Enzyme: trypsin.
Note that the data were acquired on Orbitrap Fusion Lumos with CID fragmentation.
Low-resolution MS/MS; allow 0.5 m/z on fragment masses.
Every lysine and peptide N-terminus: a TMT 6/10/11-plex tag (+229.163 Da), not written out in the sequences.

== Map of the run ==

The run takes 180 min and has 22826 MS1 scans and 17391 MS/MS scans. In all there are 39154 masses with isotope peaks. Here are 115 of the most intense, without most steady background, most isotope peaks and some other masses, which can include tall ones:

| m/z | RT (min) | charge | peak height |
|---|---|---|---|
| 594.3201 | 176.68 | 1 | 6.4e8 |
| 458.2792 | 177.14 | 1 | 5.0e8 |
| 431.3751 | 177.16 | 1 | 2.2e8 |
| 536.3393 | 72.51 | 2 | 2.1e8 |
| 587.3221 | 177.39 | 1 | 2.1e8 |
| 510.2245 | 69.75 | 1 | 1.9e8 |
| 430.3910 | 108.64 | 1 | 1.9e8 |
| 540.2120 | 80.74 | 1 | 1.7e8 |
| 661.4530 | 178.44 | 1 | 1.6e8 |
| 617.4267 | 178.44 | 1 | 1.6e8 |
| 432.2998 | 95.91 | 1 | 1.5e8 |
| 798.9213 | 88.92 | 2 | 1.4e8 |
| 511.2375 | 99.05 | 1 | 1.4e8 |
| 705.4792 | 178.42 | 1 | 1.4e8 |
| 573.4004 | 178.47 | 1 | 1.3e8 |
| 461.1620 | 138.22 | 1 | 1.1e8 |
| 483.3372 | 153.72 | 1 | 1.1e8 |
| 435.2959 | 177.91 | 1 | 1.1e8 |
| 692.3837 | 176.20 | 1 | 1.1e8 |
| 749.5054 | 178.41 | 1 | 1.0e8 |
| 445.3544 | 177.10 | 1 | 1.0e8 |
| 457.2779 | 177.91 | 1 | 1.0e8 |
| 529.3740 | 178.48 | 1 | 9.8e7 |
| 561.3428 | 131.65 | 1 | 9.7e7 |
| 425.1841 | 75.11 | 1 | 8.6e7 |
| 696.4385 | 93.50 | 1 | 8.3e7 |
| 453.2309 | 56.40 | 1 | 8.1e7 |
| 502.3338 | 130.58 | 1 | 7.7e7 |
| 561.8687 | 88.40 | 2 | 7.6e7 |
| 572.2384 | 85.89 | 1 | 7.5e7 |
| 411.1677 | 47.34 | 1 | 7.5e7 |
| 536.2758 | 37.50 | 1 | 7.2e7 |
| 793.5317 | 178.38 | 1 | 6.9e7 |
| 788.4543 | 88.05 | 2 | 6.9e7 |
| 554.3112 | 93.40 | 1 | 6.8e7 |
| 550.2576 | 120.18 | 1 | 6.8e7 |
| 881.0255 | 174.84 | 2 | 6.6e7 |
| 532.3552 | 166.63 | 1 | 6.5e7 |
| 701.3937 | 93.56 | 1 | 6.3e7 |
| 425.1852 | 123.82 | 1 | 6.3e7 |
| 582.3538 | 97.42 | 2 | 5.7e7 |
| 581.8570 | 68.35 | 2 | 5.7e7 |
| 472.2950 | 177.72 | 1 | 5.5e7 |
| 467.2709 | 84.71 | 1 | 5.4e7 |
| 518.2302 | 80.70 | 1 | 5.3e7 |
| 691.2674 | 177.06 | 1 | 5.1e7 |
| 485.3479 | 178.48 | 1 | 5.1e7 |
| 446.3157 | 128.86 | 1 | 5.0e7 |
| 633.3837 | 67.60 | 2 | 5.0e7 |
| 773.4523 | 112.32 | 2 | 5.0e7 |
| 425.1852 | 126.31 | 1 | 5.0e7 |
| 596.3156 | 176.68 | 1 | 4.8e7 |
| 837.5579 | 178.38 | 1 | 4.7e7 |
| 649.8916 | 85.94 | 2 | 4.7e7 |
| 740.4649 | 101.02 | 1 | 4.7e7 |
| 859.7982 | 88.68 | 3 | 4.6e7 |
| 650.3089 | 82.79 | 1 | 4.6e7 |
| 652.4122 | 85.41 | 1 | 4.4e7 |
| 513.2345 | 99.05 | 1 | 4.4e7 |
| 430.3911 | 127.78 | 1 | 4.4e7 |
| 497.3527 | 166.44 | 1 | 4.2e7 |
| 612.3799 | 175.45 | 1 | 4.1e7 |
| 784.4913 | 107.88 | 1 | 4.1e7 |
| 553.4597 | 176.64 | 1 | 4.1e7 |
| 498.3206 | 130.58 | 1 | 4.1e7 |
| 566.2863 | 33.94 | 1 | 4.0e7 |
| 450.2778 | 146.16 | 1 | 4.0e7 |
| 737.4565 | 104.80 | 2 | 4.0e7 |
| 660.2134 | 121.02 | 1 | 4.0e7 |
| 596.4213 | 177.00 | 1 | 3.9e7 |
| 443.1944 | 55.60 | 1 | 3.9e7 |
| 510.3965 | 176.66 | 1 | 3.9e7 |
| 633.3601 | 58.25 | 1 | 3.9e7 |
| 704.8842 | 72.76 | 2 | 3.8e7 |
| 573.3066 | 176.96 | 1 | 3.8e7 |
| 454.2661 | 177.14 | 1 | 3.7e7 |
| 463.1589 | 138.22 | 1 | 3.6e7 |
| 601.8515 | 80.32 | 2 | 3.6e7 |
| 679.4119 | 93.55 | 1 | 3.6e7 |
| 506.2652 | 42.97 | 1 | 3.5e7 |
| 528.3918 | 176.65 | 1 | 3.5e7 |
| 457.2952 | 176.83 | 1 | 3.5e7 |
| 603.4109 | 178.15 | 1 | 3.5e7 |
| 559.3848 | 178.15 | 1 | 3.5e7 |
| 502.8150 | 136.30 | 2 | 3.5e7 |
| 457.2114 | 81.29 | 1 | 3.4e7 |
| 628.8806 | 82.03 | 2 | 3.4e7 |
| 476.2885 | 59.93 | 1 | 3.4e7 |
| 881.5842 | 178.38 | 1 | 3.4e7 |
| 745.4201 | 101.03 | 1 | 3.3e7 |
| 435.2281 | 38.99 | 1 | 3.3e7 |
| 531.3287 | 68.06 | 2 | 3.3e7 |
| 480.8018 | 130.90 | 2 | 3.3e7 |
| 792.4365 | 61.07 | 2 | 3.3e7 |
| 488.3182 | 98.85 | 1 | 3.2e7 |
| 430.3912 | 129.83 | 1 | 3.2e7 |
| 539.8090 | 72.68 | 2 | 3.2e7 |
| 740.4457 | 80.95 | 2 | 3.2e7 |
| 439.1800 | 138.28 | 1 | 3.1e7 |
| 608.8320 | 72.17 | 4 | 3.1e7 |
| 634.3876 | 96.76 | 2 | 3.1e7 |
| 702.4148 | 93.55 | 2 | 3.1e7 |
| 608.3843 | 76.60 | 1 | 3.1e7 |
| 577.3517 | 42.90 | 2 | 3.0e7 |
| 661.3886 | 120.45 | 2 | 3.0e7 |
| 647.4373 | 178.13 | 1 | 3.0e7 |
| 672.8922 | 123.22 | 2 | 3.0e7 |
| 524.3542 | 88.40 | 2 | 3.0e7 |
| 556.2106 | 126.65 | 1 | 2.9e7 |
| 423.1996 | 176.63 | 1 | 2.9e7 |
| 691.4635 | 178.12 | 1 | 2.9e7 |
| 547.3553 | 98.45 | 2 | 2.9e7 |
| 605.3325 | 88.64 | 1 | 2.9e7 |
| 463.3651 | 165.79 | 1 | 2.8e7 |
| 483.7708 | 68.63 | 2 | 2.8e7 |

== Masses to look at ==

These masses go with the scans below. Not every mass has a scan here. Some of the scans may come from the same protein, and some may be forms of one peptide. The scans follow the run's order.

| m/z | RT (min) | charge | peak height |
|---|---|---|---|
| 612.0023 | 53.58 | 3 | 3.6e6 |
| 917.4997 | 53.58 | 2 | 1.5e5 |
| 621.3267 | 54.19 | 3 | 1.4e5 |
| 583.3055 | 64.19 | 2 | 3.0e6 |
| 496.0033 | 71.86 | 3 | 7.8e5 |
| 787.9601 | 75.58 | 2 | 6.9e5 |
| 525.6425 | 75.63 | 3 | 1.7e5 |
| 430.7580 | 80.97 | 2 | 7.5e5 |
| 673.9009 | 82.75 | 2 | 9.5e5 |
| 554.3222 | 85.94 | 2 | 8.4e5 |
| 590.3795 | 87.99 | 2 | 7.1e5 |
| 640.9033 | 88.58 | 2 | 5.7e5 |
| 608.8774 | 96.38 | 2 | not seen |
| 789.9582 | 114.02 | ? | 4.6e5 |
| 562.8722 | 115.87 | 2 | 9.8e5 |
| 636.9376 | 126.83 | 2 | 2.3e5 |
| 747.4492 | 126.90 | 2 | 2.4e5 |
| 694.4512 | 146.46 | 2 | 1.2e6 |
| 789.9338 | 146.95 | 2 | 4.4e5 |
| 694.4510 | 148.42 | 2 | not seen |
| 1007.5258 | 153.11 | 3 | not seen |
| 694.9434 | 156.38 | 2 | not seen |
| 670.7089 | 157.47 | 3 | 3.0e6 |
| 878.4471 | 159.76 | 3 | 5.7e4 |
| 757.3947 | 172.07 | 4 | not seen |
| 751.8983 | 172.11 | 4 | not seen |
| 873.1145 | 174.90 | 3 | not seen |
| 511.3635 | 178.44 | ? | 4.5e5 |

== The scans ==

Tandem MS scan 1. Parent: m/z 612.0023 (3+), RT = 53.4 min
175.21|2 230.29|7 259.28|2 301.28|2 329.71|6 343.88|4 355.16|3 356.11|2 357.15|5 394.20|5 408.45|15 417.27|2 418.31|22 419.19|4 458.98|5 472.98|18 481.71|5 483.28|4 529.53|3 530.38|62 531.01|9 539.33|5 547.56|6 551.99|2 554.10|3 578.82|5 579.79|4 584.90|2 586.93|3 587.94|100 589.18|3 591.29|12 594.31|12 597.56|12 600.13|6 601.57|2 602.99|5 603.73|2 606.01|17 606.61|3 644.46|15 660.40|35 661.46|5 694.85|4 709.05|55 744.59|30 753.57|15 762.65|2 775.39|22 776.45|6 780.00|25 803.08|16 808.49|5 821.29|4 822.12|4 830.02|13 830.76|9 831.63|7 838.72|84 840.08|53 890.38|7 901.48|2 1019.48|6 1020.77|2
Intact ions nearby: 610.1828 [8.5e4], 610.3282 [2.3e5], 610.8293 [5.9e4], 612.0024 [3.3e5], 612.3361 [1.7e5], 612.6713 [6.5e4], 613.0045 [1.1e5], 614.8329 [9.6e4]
Assignment: VKEEDDIEAATR
Probability: 0.99
Alternatives: none
Annotation: y1 at 175.21, b2 2+ at 343.88, b3 2+ at 408.45, y4 at 418.31, y4 M+1 at 419.19, b4 2+ at 472.98, b5 2+ at 530.38, b6 2+ at 587.94, parent-H2O 3+ at 606.01, b7 2+ at 644.46, y6 at 660.40, y6 M+1 at 661.46, b8 2+ at 709.05, b9 2+ at 744.59, y11 2+ at 753.57, y7 at 775.39, y7 M+1 at 776.45, b10 2+ at 780.00, b11 2+ at 830.76, y8 at 890.38, y9 at 1019.48

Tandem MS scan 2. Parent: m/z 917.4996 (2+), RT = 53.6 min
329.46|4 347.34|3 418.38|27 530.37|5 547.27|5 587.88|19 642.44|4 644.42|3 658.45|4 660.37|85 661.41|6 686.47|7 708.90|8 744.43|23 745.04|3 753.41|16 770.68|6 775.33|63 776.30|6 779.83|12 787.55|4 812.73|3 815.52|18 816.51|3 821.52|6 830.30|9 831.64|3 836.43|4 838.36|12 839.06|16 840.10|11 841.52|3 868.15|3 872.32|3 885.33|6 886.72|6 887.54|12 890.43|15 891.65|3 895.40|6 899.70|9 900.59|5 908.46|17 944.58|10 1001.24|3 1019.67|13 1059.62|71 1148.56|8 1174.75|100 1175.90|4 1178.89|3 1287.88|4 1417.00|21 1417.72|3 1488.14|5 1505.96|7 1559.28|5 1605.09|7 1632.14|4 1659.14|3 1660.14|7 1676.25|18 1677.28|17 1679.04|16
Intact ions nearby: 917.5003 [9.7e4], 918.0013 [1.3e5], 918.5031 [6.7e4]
Same neutral mass as scan 1, in a different charge state and at about the same time. Recurring here: scan 1's b8 2+, b10 2+, y4, y6, y7, y8, y9 and y11 2+.
Assignment: VKEEDDIEAATR
Probability: 0.99
Alternatives: none
Annotation: y3 at 347.34, y4 at 418.38, y5-NH3 at 530.37, y5 at 547.27, b6 2+ at 587.88, y6-H2O at 642.44, a2 at 658.45, y6 at 660.37, y6 M+1 at 661.41, b2 at 686.47, b8 2+ at 708.90, b9 2+ or y11-H2O 2+ at 744.43, y11 2+ at 753.41, y7 at 775.33, y7 M+1 at 776.30, b10 2+ at 779.83, a3 at 787.55, b3 at 815.52, b3 M+1 at 816.51, y8-H2O at 872.32, y8 at 890.43, parent-H2O 2+ at 908.46, b4 at 944.58, y9 at 1019.67, b5 at 1059.62, y10 at 1148.56, b6 at 1174.75, b6 M+1 at 1175.90, b7 at 1287.88, b8 at 1417.00, y11 at 1505.96, b11 at 1660.14

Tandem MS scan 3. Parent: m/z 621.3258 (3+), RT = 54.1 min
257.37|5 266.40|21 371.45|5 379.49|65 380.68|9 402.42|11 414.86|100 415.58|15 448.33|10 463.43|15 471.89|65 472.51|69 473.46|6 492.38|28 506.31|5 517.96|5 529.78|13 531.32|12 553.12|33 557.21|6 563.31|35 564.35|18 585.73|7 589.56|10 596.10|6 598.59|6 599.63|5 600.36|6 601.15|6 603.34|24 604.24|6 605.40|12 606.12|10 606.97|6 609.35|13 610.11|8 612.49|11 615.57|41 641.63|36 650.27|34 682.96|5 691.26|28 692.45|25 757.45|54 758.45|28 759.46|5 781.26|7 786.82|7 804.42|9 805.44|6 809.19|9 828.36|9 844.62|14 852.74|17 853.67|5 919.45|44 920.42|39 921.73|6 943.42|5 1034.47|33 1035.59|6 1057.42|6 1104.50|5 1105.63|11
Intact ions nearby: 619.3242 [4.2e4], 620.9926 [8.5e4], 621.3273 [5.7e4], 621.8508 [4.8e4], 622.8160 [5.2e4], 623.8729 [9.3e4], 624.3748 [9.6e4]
Assignment: unassigned

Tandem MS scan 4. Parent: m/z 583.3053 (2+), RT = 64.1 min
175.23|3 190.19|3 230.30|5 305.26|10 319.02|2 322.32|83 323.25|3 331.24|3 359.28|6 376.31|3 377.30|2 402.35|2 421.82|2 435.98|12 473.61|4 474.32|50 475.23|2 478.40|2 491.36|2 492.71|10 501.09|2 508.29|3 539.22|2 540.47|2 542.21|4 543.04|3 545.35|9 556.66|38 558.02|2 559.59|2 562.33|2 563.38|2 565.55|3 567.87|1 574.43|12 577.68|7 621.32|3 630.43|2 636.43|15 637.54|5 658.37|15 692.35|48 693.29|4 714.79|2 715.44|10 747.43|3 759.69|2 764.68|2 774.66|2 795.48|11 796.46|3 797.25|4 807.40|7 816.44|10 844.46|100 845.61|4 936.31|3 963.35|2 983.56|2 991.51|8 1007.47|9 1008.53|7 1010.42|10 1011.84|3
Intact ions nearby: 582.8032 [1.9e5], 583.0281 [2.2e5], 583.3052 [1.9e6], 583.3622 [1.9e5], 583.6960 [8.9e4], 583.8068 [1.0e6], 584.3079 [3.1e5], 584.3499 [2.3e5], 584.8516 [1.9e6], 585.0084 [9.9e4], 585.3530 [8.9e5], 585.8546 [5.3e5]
Assignment: EDALGEFR
Probability: 0.99
Alternatives: none
Annotation: y1 at 175.23, y2-NH3 at 305.26, y2 at 322.32, a1 at 331.24, b1 at 359.28, b2 at 474.32, b2 M+1 at 475.23, y4-NH3 at 491.36, y4 at 508.29, b3 at 545.35, parent-H2O 2+ at 574.43, y5 at 621.32, b4 at 658.37, y6 at 692.35, y6 M+1 at 693.29, b5 at 715.44, y7 at 807.40, a6 at 816.44, b6 at 844.46, b6 M+1 at 845.61, b7 at 991.51

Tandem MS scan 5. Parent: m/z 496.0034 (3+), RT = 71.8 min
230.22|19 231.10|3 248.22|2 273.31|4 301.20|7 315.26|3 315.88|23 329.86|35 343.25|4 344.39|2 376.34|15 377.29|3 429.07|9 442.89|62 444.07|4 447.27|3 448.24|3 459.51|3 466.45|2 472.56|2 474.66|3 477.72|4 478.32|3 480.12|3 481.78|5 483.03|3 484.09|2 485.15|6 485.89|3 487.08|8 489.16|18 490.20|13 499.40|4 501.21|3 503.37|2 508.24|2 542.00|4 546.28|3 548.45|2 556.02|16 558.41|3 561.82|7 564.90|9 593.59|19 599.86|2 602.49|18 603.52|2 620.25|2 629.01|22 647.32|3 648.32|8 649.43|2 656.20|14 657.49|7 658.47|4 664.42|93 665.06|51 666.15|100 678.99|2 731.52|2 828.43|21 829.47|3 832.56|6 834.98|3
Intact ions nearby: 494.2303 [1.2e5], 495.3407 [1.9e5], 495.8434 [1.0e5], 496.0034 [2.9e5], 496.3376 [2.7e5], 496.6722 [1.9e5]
Assignment: AKPEIIK
Probability: 0.99
Alternatives: none
Annotation: a1 at 273.31, b1 at 301.20, b2 2+ at 329.86, y1 at 376.34, y1 M+1 at 377.29, b4 2+ at 442.89, y2 at 489.16, b6 2+ at 556.02, y6 2+ at 593.59, y3 at 602.49, y3 M+1 at 603.52, y4 at 731.52, y5 at 828.43, y5 M+1 at 829.47

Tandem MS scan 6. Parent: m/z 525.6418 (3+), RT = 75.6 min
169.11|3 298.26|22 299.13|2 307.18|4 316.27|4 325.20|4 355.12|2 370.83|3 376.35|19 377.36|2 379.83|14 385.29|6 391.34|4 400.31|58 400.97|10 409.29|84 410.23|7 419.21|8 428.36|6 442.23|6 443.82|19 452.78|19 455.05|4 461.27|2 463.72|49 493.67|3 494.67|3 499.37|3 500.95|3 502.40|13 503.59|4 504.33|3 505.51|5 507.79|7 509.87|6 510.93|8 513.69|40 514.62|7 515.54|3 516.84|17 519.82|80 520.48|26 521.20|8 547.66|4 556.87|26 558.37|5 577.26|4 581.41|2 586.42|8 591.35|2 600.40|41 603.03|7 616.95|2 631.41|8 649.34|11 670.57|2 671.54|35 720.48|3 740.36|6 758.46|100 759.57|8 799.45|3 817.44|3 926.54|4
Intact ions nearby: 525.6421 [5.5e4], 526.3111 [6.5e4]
Assignment: LNTLSPAEGSK
Probability: 0.99
Alternatives: none
Annotation: y1 at 376.35, y1 M+1 at 377.36, b5 2+ at 379.83, y6 2+ at 409.29, y7-H2O 2+ at 443.82, y7 2+ at 452.78, b7 2+ at 463.72, y3-H2O at 502.40, y3-H2O M+1 at 503.59, parent-H2O 3+ at 519.82, y3 at 520.48, b9 2+ at 556.87, b3 at 558.37, b10 2+ at 600.40, y10 2+ at 616.95, y4-H2O at 631.41, y4 at 649.34, b4 at 671.54, y5 at 720.48, b5 at 758.46, b5 M+1 at 759.57, y6 at 817.44, b7 at 926.54

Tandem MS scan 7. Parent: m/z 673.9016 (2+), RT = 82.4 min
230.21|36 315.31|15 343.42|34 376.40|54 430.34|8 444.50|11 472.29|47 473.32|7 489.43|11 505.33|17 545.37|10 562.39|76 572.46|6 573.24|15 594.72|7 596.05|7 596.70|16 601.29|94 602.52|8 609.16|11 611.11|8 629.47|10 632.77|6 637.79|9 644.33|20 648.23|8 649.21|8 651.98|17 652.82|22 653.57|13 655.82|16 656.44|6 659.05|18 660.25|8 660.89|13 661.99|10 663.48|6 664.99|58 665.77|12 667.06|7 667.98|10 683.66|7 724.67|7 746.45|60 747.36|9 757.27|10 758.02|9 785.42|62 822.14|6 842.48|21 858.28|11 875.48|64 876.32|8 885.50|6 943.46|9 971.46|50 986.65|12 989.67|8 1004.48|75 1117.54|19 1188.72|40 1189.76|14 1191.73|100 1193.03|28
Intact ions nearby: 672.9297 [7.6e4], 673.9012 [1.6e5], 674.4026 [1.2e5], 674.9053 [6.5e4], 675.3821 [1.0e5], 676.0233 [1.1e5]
Assignment: IEEALGEK
Probability: 0.98
Alternatives: none
Annotation: a1 at 315.31, b1 at 343.42, y1 at 376.40, b2 at 472.29, b2 M+1 at 473.32, y2 at 505.33, y3-NH3 at 545.37, y3 at 562.39, a3 at 573.24, b3 at 601.29, a4 at 644.33, parent-H2O 2+ at 664.99, y5 at 746.45, y5 M+1 at 747.36, b5 at 785.42, b6 at 842.48, y6 at 875.48, y6 M+1 at 876.32, b7 at 971.46, y7 at 1004.48

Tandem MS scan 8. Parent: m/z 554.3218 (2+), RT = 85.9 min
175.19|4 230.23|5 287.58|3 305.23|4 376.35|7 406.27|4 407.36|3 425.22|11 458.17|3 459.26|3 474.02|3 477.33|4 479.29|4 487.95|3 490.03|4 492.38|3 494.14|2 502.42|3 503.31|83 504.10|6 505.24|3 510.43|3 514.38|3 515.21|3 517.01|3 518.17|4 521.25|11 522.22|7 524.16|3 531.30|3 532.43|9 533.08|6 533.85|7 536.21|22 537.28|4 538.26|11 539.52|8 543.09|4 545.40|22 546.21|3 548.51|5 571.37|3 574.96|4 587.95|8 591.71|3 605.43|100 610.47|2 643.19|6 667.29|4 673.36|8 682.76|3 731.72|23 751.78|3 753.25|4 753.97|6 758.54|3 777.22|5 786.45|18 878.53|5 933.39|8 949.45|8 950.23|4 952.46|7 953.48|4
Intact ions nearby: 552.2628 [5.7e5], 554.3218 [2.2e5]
Assignment: TGDIGLFR
Probability: 0.98
Alternatives: none
Annotation: y1 at 175.19, y2-NH3 at 305.23, y4 at 492.38, b3 at 503.31, parent-H2O 2+ at 545.40, y5 at 605.43, b5 at 673.36, b6 at 786.45, b7 at 933.39

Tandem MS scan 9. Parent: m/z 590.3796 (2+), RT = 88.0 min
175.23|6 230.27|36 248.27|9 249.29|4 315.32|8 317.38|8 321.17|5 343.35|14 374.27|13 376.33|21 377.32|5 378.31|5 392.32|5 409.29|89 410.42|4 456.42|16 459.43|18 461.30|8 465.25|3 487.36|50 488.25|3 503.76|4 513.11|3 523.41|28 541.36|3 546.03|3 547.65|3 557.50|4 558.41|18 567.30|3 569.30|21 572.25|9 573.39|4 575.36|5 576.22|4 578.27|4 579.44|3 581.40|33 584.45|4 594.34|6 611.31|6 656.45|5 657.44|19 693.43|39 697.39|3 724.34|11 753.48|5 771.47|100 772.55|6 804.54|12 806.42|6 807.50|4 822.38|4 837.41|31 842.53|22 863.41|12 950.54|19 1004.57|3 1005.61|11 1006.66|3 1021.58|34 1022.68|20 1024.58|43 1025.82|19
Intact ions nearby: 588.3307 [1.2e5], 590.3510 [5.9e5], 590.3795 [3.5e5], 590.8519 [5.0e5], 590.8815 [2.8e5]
Assignment: SGIVAFK
Probability: 0.99
Alternatives: none
Annotation: b1 at 317.38, b2 at 374.27, y1 at 376.33, y1 M+1 at 377.32, a3 at 459.43, b3 at 487.36, b3 M+1 at 488.25, y2 at 523.41, a4 at 558.41, parent-H2O 2+ at 581.40, y3 at 594.34, b5 at 657.44, y4 at 693.43, b6 at 804.54

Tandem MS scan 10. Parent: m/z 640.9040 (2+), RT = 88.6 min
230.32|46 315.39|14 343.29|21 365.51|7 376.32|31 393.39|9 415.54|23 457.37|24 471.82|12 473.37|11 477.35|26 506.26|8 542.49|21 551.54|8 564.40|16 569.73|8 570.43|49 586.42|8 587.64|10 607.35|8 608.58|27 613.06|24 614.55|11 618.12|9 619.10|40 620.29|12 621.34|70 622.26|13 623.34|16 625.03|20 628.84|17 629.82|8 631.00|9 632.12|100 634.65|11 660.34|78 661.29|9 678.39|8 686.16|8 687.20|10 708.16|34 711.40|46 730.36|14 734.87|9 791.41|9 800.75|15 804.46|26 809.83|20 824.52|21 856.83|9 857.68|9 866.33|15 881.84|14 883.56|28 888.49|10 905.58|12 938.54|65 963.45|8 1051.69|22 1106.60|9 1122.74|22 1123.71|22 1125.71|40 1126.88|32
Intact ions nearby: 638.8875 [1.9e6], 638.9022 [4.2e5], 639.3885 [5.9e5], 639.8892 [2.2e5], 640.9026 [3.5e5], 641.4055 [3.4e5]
Assignment: INLAYTK
Probability: 0.90
Alternatives: none
Annotation: b1 at 343.29, y1 at 376.32, b2 at 457.37, y2 at 477.35, a3 at 542.49, b3 at 570.43, y3-NH3 or b4-H2O at 623.34, parent-H2O 2+ at 632.12, y4 at 711.40, b5 at 804.46, y5 at 824.52, b6-NH3 at 888.49, b6 at 905.58, y6 at 938.54

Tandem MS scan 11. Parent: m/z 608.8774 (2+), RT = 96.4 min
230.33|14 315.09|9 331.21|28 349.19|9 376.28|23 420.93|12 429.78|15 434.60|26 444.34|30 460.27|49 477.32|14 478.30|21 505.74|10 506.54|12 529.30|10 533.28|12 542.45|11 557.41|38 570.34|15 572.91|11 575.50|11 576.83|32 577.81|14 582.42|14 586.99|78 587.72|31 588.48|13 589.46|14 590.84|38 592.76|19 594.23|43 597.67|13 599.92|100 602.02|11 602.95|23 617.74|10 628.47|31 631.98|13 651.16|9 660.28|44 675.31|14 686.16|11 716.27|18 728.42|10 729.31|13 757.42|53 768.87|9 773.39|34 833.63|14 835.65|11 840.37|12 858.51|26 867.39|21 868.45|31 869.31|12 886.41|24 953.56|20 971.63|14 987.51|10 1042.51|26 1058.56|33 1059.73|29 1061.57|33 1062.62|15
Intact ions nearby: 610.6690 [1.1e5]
Assignment: TLLAETLAR
Probability: 0.99
Alternatives: none
Annotation: b1 at 331.21, b2 at 444.34, y4 at 460.27, a3 at 529.30, b3 at 557.41, y5 at 589.46, parent-H2O 2+ at 599.92, b4 at 628.47, y6 at 660.28, b5 at 757.42, y7 at 773.39, b6 at 858.51, y8 at 886.41, b7-H2O at 953.56, b7 at 971.63

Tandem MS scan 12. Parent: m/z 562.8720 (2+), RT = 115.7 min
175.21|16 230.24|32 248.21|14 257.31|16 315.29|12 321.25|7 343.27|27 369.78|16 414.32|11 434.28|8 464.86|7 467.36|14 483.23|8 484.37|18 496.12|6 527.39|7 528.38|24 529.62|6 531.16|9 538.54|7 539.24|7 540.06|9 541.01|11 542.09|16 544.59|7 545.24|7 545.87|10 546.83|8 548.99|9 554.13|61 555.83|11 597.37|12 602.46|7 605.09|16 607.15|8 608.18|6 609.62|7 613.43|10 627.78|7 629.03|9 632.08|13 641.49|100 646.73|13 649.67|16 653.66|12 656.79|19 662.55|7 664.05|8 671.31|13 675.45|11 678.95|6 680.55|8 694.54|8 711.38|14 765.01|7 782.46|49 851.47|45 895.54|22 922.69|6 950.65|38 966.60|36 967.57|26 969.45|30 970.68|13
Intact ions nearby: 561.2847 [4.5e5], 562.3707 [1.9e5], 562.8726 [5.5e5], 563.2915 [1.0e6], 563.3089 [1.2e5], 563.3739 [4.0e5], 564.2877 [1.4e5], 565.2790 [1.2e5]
Assignment: LANLPLVR
Probability: 0.99
Alternatives: none
Annotation: y1 at 175.21, a1 at 315.29, b1 at 343.27, b2 at 414.32, y4-NH3 at 467.36, y4 at 484.37, b3 at 528.38, parent-H2O 2+ at 554.13, y5 at 597.37, a4 at 613.43, b4 at 641.49, y6 at 711.38, y7 at 782.46, b6 at 851.47, a7 at 922.69, b7 at 950.65

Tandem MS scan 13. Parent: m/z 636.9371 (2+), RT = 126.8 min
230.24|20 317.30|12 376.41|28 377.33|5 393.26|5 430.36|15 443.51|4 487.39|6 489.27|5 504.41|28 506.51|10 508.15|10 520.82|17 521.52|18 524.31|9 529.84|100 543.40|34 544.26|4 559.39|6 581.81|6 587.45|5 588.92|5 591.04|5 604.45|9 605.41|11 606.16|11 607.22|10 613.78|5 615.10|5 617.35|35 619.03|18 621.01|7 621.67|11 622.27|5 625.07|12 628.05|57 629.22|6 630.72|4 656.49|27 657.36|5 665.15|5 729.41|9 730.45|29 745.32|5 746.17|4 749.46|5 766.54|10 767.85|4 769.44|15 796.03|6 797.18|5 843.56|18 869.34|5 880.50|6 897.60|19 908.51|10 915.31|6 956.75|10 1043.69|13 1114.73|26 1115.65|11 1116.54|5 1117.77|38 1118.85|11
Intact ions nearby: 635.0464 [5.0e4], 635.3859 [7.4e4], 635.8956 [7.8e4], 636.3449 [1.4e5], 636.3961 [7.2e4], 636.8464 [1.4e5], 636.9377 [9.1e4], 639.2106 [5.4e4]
Assignment: SLLLLQK
Probability: 0.98
Alternatives: none
Annotation: b1 at 317.30, y1 at 376.41, y1 M+1 at 377.33, b2 at 430.36, y2-NH3 at 487.39, y2 at 504.41, b3 at 543.40, b3 M+1 at 544.26, y3 at 617.35, parent-H2O 2+ at 628.05, b4 at 656.49, b4 M+1 at 657.36, y4 at 730.45, b5 at 769.44, y5 at 843.56, b6-NH3 at 880.50, b6 at 897.60, y6 at 956.75

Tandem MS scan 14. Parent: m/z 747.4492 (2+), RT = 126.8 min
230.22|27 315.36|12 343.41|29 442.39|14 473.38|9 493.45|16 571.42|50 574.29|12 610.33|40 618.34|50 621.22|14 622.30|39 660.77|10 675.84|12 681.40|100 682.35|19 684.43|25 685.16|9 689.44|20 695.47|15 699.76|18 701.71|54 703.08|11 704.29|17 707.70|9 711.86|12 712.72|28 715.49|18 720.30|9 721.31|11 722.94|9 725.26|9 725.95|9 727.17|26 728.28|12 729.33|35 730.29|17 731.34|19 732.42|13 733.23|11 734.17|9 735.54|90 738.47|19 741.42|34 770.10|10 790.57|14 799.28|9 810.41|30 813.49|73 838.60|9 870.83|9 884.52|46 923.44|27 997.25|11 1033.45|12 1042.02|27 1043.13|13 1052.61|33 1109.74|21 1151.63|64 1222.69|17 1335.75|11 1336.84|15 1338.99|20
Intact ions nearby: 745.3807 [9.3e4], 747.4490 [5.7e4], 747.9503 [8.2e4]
Assignment: IVELEAPQLPR
Probability: 0.99
Alternatives: none
Annotation: a1 at 315.36, b2 at 442.39, b3 at 571.42, y5 at 610.33, y6 at 681.40, y6 M+1 at 682.35, b4 at 684.43, parent-H2O 2+ at 738.47, y7 at 810.41, b5 at 813.49, b6 at 884.52, y8 at 923.44, y9 at 1052.61, b8 at 1109.74, y10 at 1151.63, b9 at 1222.69

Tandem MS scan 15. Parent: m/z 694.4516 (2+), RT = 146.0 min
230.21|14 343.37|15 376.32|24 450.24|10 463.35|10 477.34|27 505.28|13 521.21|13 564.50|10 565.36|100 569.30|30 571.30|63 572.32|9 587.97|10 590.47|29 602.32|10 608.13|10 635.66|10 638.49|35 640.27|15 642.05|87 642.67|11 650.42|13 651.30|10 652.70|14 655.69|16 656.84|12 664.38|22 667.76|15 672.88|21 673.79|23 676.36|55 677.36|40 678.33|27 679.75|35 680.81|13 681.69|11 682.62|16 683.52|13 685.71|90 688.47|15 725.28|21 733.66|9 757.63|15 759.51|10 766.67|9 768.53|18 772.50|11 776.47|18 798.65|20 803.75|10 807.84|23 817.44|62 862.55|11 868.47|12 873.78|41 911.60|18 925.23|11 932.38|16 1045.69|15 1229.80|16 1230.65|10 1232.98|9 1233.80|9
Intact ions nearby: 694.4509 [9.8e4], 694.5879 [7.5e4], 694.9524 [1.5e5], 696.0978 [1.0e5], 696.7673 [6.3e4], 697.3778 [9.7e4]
Assignment: LLDNLLTK
Probability: 0.99
Alternatives: none
Annotation: b1 at 343.37, y1 at 376.32, y2 at 477.34, b3 at 571.30, b3 M+1 at 572.32, y3 at 590.47, parent-H2O 2+ at 685.71, b5 at 798.65, y5 at 817.44, b6 at 911.60, y7 at 1045.69

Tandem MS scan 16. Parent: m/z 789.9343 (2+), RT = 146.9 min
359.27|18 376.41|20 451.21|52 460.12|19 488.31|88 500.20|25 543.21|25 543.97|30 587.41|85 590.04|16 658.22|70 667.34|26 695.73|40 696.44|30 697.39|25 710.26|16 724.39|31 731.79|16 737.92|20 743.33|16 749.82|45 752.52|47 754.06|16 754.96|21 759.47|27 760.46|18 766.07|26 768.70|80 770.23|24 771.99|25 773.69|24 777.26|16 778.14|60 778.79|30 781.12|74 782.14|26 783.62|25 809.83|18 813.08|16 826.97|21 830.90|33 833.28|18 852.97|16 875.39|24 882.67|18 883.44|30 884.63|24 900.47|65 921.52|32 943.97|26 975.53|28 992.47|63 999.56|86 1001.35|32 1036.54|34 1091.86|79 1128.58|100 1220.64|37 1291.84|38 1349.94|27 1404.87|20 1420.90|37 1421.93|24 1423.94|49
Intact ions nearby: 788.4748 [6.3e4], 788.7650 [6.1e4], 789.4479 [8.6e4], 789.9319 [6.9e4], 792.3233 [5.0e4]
Assignment: EEVAELVEYLR
Probability: 0.99
Alternatives: none
Annotation: b1 at 359.27, y3 at 451.21, a2 at 460.12, b2 at 488.31, b3 at 587.41, b4 at 658.22, parent-H2O 2+ at 781.12, b6 at 900.47, y7 at 921.52, y8-NH3 at 975.53, y8 at 992.47, b7 at 999.56, y9 at 1091.86, b8 at 1128.58, y10 at 1220.64, b9 at 1291.84, b10 at 1404.87

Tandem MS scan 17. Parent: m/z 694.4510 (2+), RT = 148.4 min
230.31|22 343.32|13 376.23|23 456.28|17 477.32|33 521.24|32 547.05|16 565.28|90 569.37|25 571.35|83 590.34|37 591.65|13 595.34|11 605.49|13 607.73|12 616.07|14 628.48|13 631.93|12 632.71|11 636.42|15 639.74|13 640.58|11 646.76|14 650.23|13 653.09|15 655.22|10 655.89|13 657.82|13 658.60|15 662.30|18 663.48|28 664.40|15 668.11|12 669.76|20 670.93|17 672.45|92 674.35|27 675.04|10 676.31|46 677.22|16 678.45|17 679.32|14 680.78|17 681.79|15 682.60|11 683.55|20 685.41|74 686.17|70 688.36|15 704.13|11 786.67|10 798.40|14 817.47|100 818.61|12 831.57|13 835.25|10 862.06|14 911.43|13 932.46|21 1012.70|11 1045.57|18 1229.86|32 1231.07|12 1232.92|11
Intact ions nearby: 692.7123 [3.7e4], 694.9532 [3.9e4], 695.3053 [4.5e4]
Same precursor as scan 15, but 2 min later. Recurring here: scan 15's b3, b5, b6, y1, y2, y3, y5 and y7.
Assignment: LLDNLLTK
Probability: 0.99
Alternatives: none
Annotation: b1 or y4-H2O 2+ at 343.32, y1 at 376.23, b2 at 456.28, y2 at 477.32, b3 at 571.35, y3 at 590.34, parent-H2O 2+ at 685.41, b5 at 798.40, y5 at 817.47, y5 M+1 at 818.61, b6 at 911.43, y6 at 932.46, b7 at 1012.70, y7 at 1045.57

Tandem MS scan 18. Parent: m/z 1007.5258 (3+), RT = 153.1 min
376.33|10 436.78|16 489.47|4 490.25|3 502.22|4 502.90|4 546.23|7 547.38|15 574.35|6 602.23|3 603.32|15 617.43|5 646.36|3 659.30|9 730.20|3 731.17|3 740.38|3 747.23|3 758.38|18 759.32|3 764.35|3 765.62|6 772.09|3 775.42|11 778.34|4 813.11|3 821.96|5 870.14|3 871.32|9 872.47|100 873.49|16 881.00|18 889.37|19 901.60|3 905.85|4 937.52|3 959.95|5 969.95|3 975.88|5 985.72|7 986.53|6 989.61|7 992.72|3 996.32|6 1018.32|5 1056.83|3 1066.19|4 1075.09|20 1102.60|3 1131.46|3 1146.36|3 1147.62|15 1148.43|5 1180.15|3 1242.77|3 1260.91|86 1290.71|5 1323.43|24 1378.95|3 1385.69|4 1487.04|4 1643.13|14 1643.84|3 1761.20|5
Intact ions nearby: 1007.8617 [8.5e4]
Assignment: TTDVTGTIELPEGVEM[Oxidation]VMPGDNIK
Probability: 0.99
Alternatives: none
Annotation: y1 at 376.33, y6 2+ at 436.78, y2 at 489.47, b3 at 547.38, y3 at 603.32, b4 at 646.36, y5-NH3 at 758.38, y5-NH3 M+1 at 759.32, y5 at 775.42, b14-H2O 2+ at 813.11, b14 2+ at 821.96, y6 at 872.47, y6 M+1 at 873.49, y14 2+ at 881.00, y15 2+ at 937.52, b16 2+ at 959.95, b18-H2O 2+ at 1066.19, b18 2+ at 1075.09, y8 at 1102.60, b9 at 1147.62, b9 M+1 at 1148.43, b10-H2O at 1242.77, b10 at 1260.91, b23 2+ at 1323.43, b14 at 1643.13

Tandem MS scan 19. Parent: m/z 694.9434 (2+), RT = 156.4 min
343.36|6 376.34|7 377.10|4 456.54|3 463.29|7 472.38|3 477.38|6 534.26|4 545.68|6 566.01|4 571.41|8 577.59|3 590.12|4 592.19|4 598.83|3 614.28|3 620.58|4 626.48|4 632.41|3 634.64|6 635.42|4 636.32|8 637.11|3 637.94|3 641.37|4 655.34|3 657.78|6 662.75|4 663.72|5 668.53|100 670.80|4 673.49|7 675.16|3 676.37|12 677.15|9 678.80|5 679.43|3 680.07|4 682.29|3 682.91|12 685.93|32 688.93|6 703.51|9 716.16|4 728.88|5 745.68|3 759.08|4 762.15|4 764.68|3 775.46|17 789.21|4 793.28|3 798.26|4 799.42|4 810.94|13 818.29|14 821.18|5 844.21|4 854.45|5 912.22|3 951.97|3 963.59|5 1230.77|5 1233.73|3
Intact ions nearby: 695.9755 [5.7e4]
Against scan 15, the neutral mass is about 0.98 Da heavier. The peaks in common include scan 15's b1, b3, y1 and y2.
Assignment: LLDN[Deamidated]LLTK
Probability: 0.99
Alternatives: none
Annotation: b1 at 343.36, y1 at 376.34, y2 at 477.38, b3 at 571.41, b4-H2O at 668.53, parent-H2O 2+ at 685.93, y4 at 703.51

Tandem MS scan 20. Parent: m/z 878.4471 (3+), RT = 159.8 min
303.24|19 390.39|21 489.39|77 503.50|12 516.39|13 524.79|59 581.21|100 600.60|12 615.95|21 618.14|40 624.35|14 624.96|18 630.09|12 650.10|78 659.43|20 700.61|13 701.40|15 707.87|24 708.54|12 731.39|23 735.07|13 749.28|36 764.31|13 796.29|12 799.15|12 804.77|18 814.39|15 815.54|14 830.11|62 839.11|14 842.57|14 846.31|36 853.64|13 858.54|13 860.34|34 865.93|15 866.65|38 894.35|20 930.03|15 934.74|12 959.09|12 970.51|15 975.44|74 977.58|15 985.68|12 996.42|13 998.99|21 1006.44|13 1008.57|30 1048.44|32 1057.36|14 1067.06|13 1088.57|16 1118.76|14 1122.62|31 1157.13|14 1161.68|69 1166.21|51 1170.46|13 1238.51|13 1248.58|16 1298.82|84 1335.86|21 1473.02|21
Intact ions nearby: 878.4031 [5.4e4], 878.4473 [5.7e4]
Assignment: AEEAAEM[Oxidation]AISSPLLEDIDLSGAR
Probability: 0.99
Alternatives: none
Annotation: y3 at 303.24, y4 at 390.39, b7 2+ at 489.39, y5 at 503.50, b8 2+ at 524.79, y6 at 618.14, y12 2+ at 650.10, b11-H2O 2+ at 659.43, b5 at 701.40, b12-H2O 2+ at 707.87, y7 at 731.39, b14 2+ at 830.11, y8 at 846.31, b15 2+ at 894.35, y9 at 975.44, b7 at 977.58, b17 2+ at 1008.57, b8 at 1048.44, y10 at 1088.57, b19 2+ at 1122.62, b20-H2O 2+ at 1157.13, b9 at 1161.68, b20 2+ at 1166.21, b10 at 1248.58, y12 at 1298.82

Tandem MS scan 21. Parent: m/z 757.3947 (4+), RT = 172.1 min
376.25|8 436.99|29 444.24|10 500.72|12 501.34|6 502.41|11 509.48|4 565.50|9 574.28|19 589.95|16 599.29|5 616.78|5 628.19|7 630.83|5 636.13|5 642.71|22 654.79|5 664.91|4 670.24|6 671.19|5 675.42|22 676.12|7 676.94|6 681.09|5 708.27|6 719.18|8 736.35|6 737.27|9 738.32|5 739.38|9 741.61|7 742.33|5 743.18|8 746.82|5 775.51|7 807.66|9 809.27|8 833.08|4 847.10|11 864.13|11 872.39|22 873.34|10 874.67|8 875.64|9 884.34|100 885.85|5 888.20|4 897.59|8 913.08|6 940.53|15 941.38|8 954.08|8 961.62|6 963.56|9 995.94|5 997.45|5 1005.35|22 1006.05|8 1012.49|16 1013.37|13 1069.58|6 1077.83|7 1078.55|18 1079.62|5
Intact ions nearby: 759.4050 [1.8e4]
Assignment: TTDVTGTIELPEGVEMVMPGDNIK with a sodium ion in place of a proton (+21.982 Da) (unlocalised)
Probability: 0.40
Alternatives: none
Annotation: y1 at 376.25, y6 2+ at 436.99, y7 2+ at 502.41, y5 at 775.51, b14 2+ at 833.08, y6 at 872.39, y6 M+1 at 873.34, y14 2+ at 884.34, b15 2+ at 897.59, y15 2+ at 940.53, b16-H2O 2+ at 954.08, y16 2+ at 1005.35, b17 2+ at 1012.49

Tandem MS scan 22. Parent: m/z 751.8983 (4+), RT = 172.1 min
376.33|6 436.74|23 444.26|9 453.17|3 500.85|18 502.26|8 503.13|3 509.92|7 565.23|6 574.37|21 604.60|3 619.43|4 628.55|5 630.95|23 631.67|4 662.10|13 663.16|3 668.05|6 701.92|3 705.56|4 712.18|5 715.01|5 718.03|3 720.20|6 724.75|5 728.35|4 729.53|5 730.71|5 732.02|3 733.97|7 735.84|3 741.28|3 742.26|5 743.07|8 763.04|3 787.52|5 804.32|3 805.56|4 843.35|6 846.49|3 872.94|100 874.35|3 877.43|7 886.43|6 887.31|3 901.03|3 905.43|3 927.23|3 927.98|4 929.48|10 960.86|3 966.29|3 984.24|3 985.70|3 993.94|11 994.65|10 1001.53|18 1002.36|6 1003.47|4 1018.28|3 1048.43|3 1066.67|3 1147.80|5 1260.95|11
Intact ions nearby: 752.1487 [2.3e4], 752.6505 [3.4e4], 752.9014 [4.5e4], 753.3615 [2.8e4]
Compared with scan 18, this peptide measures about 15.99 Da lighter. Shared peaks include scan 18's b9, b10 and y1. Moved by the same mass, divided by the ion's charge: scan 18's y15 2+ to 929.48.
Assignment: TTDVTGTIELPEGVEMVMPGDNIK
Probability: 0.90
Alternatives: none
Annotation: y1 at 376.33, b4-H2O at 628.55, y6 or y14 2+ at 872.94, y15 2+ at 929.48, b17 2+ at 1001.53, b9 at 1147.80, b10 at 1260.95

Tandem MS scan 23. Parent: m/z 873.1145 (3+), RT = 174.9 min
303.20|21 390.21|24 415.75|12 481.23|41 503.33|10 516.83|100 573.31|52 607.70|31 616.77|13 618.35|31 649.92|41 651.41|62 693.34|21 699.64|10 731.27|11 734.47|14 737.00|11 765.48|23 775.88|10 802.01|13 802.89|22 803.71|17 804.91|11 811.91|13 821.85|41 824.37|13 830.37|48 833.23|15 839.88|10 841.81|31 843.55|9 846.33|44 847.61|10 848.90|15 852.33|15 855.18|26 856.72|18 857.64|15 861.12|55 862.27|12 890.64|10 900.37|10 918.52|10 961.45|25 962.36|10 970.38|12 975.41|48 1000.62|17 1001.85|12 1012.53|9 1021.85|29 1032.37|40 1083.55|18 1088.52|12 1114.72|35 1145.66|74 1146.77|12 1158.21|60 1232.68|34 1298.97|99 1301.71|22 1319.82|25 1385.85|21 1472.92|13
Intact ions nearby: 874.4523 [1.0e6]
Compared with scan 20, this peptide measures about 16.00 Da lighter. Recurring here: that scan's y4, y5, y6, y7, y8, y9, y10 and y12 2+. Shifted by that mass, divided by the ion's charge: that scan's b7 to 961.45, b8 to 1032.37, b9 to 1145.66, b10 to 1232.68, b14 2+ to 821.85.
Assignment: AEEAAEMAISSPLLEDIDLSGAR
Probability: 0.99
Alternatives: none
Annotation: y3 at 303.20, y4 at 390.21, y5 at 503.33, y6 at 618.35, y12 2+ at 649.92, b11-H2O 2+ at 651.41, y13 2+ at 693.34, y7 at 731.27, y14 2+ at 737.00, b13 2+ at 765.48, b14 2+ at 821.85, b6 at 830.37, y8 at 846.33, b7 at 961.45, b7 M+1 at 962.36, y9 at 975.41, b17 2+ at 1000.62, b8 at 1032.37, y10 at 1088.52, b19 2+ at 1114.72, b9 at 1145.66, b9 M+1 at 1146.77, b20 2+ at 1158.21, b10 at 1232.68, b11-H2O at 1301.71, b11 at 1319.82, y13 at 1385.85, y14 at 1472.92

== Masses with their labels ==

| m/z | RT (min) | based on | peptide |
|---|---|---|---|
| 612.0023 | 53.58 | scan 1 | VKEEDDIEAATR |
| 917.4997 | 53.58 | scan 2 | VKEEDDIEAATR |
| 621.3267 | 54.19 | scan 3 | not assigned |
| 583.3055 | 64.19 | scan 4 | EDALGEFR |
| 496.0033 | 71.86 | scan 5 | AKPEIIK |
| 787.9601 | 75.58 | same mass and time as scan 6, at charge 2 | LNTLSPAEGSK |
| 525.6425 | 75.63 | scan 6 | LNTLSPAEGSK |
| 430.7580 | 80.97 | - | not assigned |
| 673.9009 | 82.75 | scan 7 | IEEALGEK |
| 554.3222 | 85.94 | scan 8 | TGDIGLFR |
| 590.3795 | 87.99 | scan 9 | SGIVAFK |
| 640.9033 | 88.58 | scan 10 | INLAYTK |
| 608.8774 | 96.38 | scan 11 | TLLAETLAR |
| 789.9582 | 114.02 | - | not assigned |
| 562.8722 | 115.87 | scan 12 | LANLPLVR |
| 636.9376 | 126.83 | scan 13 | SLLLLQK |
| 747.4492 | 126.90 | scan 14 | IVELEAPQLPR |
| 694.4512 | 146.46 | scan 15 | LLDNLLTK |
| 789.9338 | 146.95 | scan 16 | EEVAELVEYLR |
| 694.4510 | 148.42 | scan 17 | LLDNLLTK |
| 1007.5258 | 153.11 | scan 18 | TTDVTGTIELPEGVEM[Oxidation]VMPGDNIK |
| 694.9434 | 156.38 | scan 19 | LLDN[Deamidated]LLTK |
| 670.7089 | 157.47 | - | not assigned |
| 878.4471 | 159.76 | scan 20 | AEEAAEM[Oxidation]AISSPLLEDIDLSGAR |
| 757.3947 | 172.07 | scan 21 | TTDVTGTIELPEGVEMVMPGDNIK with a sodium ion in place of a proton (+21.982 Da) (unlocalised) (only a guess) |
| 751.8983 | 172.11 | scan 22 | TTDVTGTIELPEGVEMVMPGDNIK |
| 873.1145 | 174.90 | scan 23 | AEEAAEMAISSPLLEDIDLSGAR |
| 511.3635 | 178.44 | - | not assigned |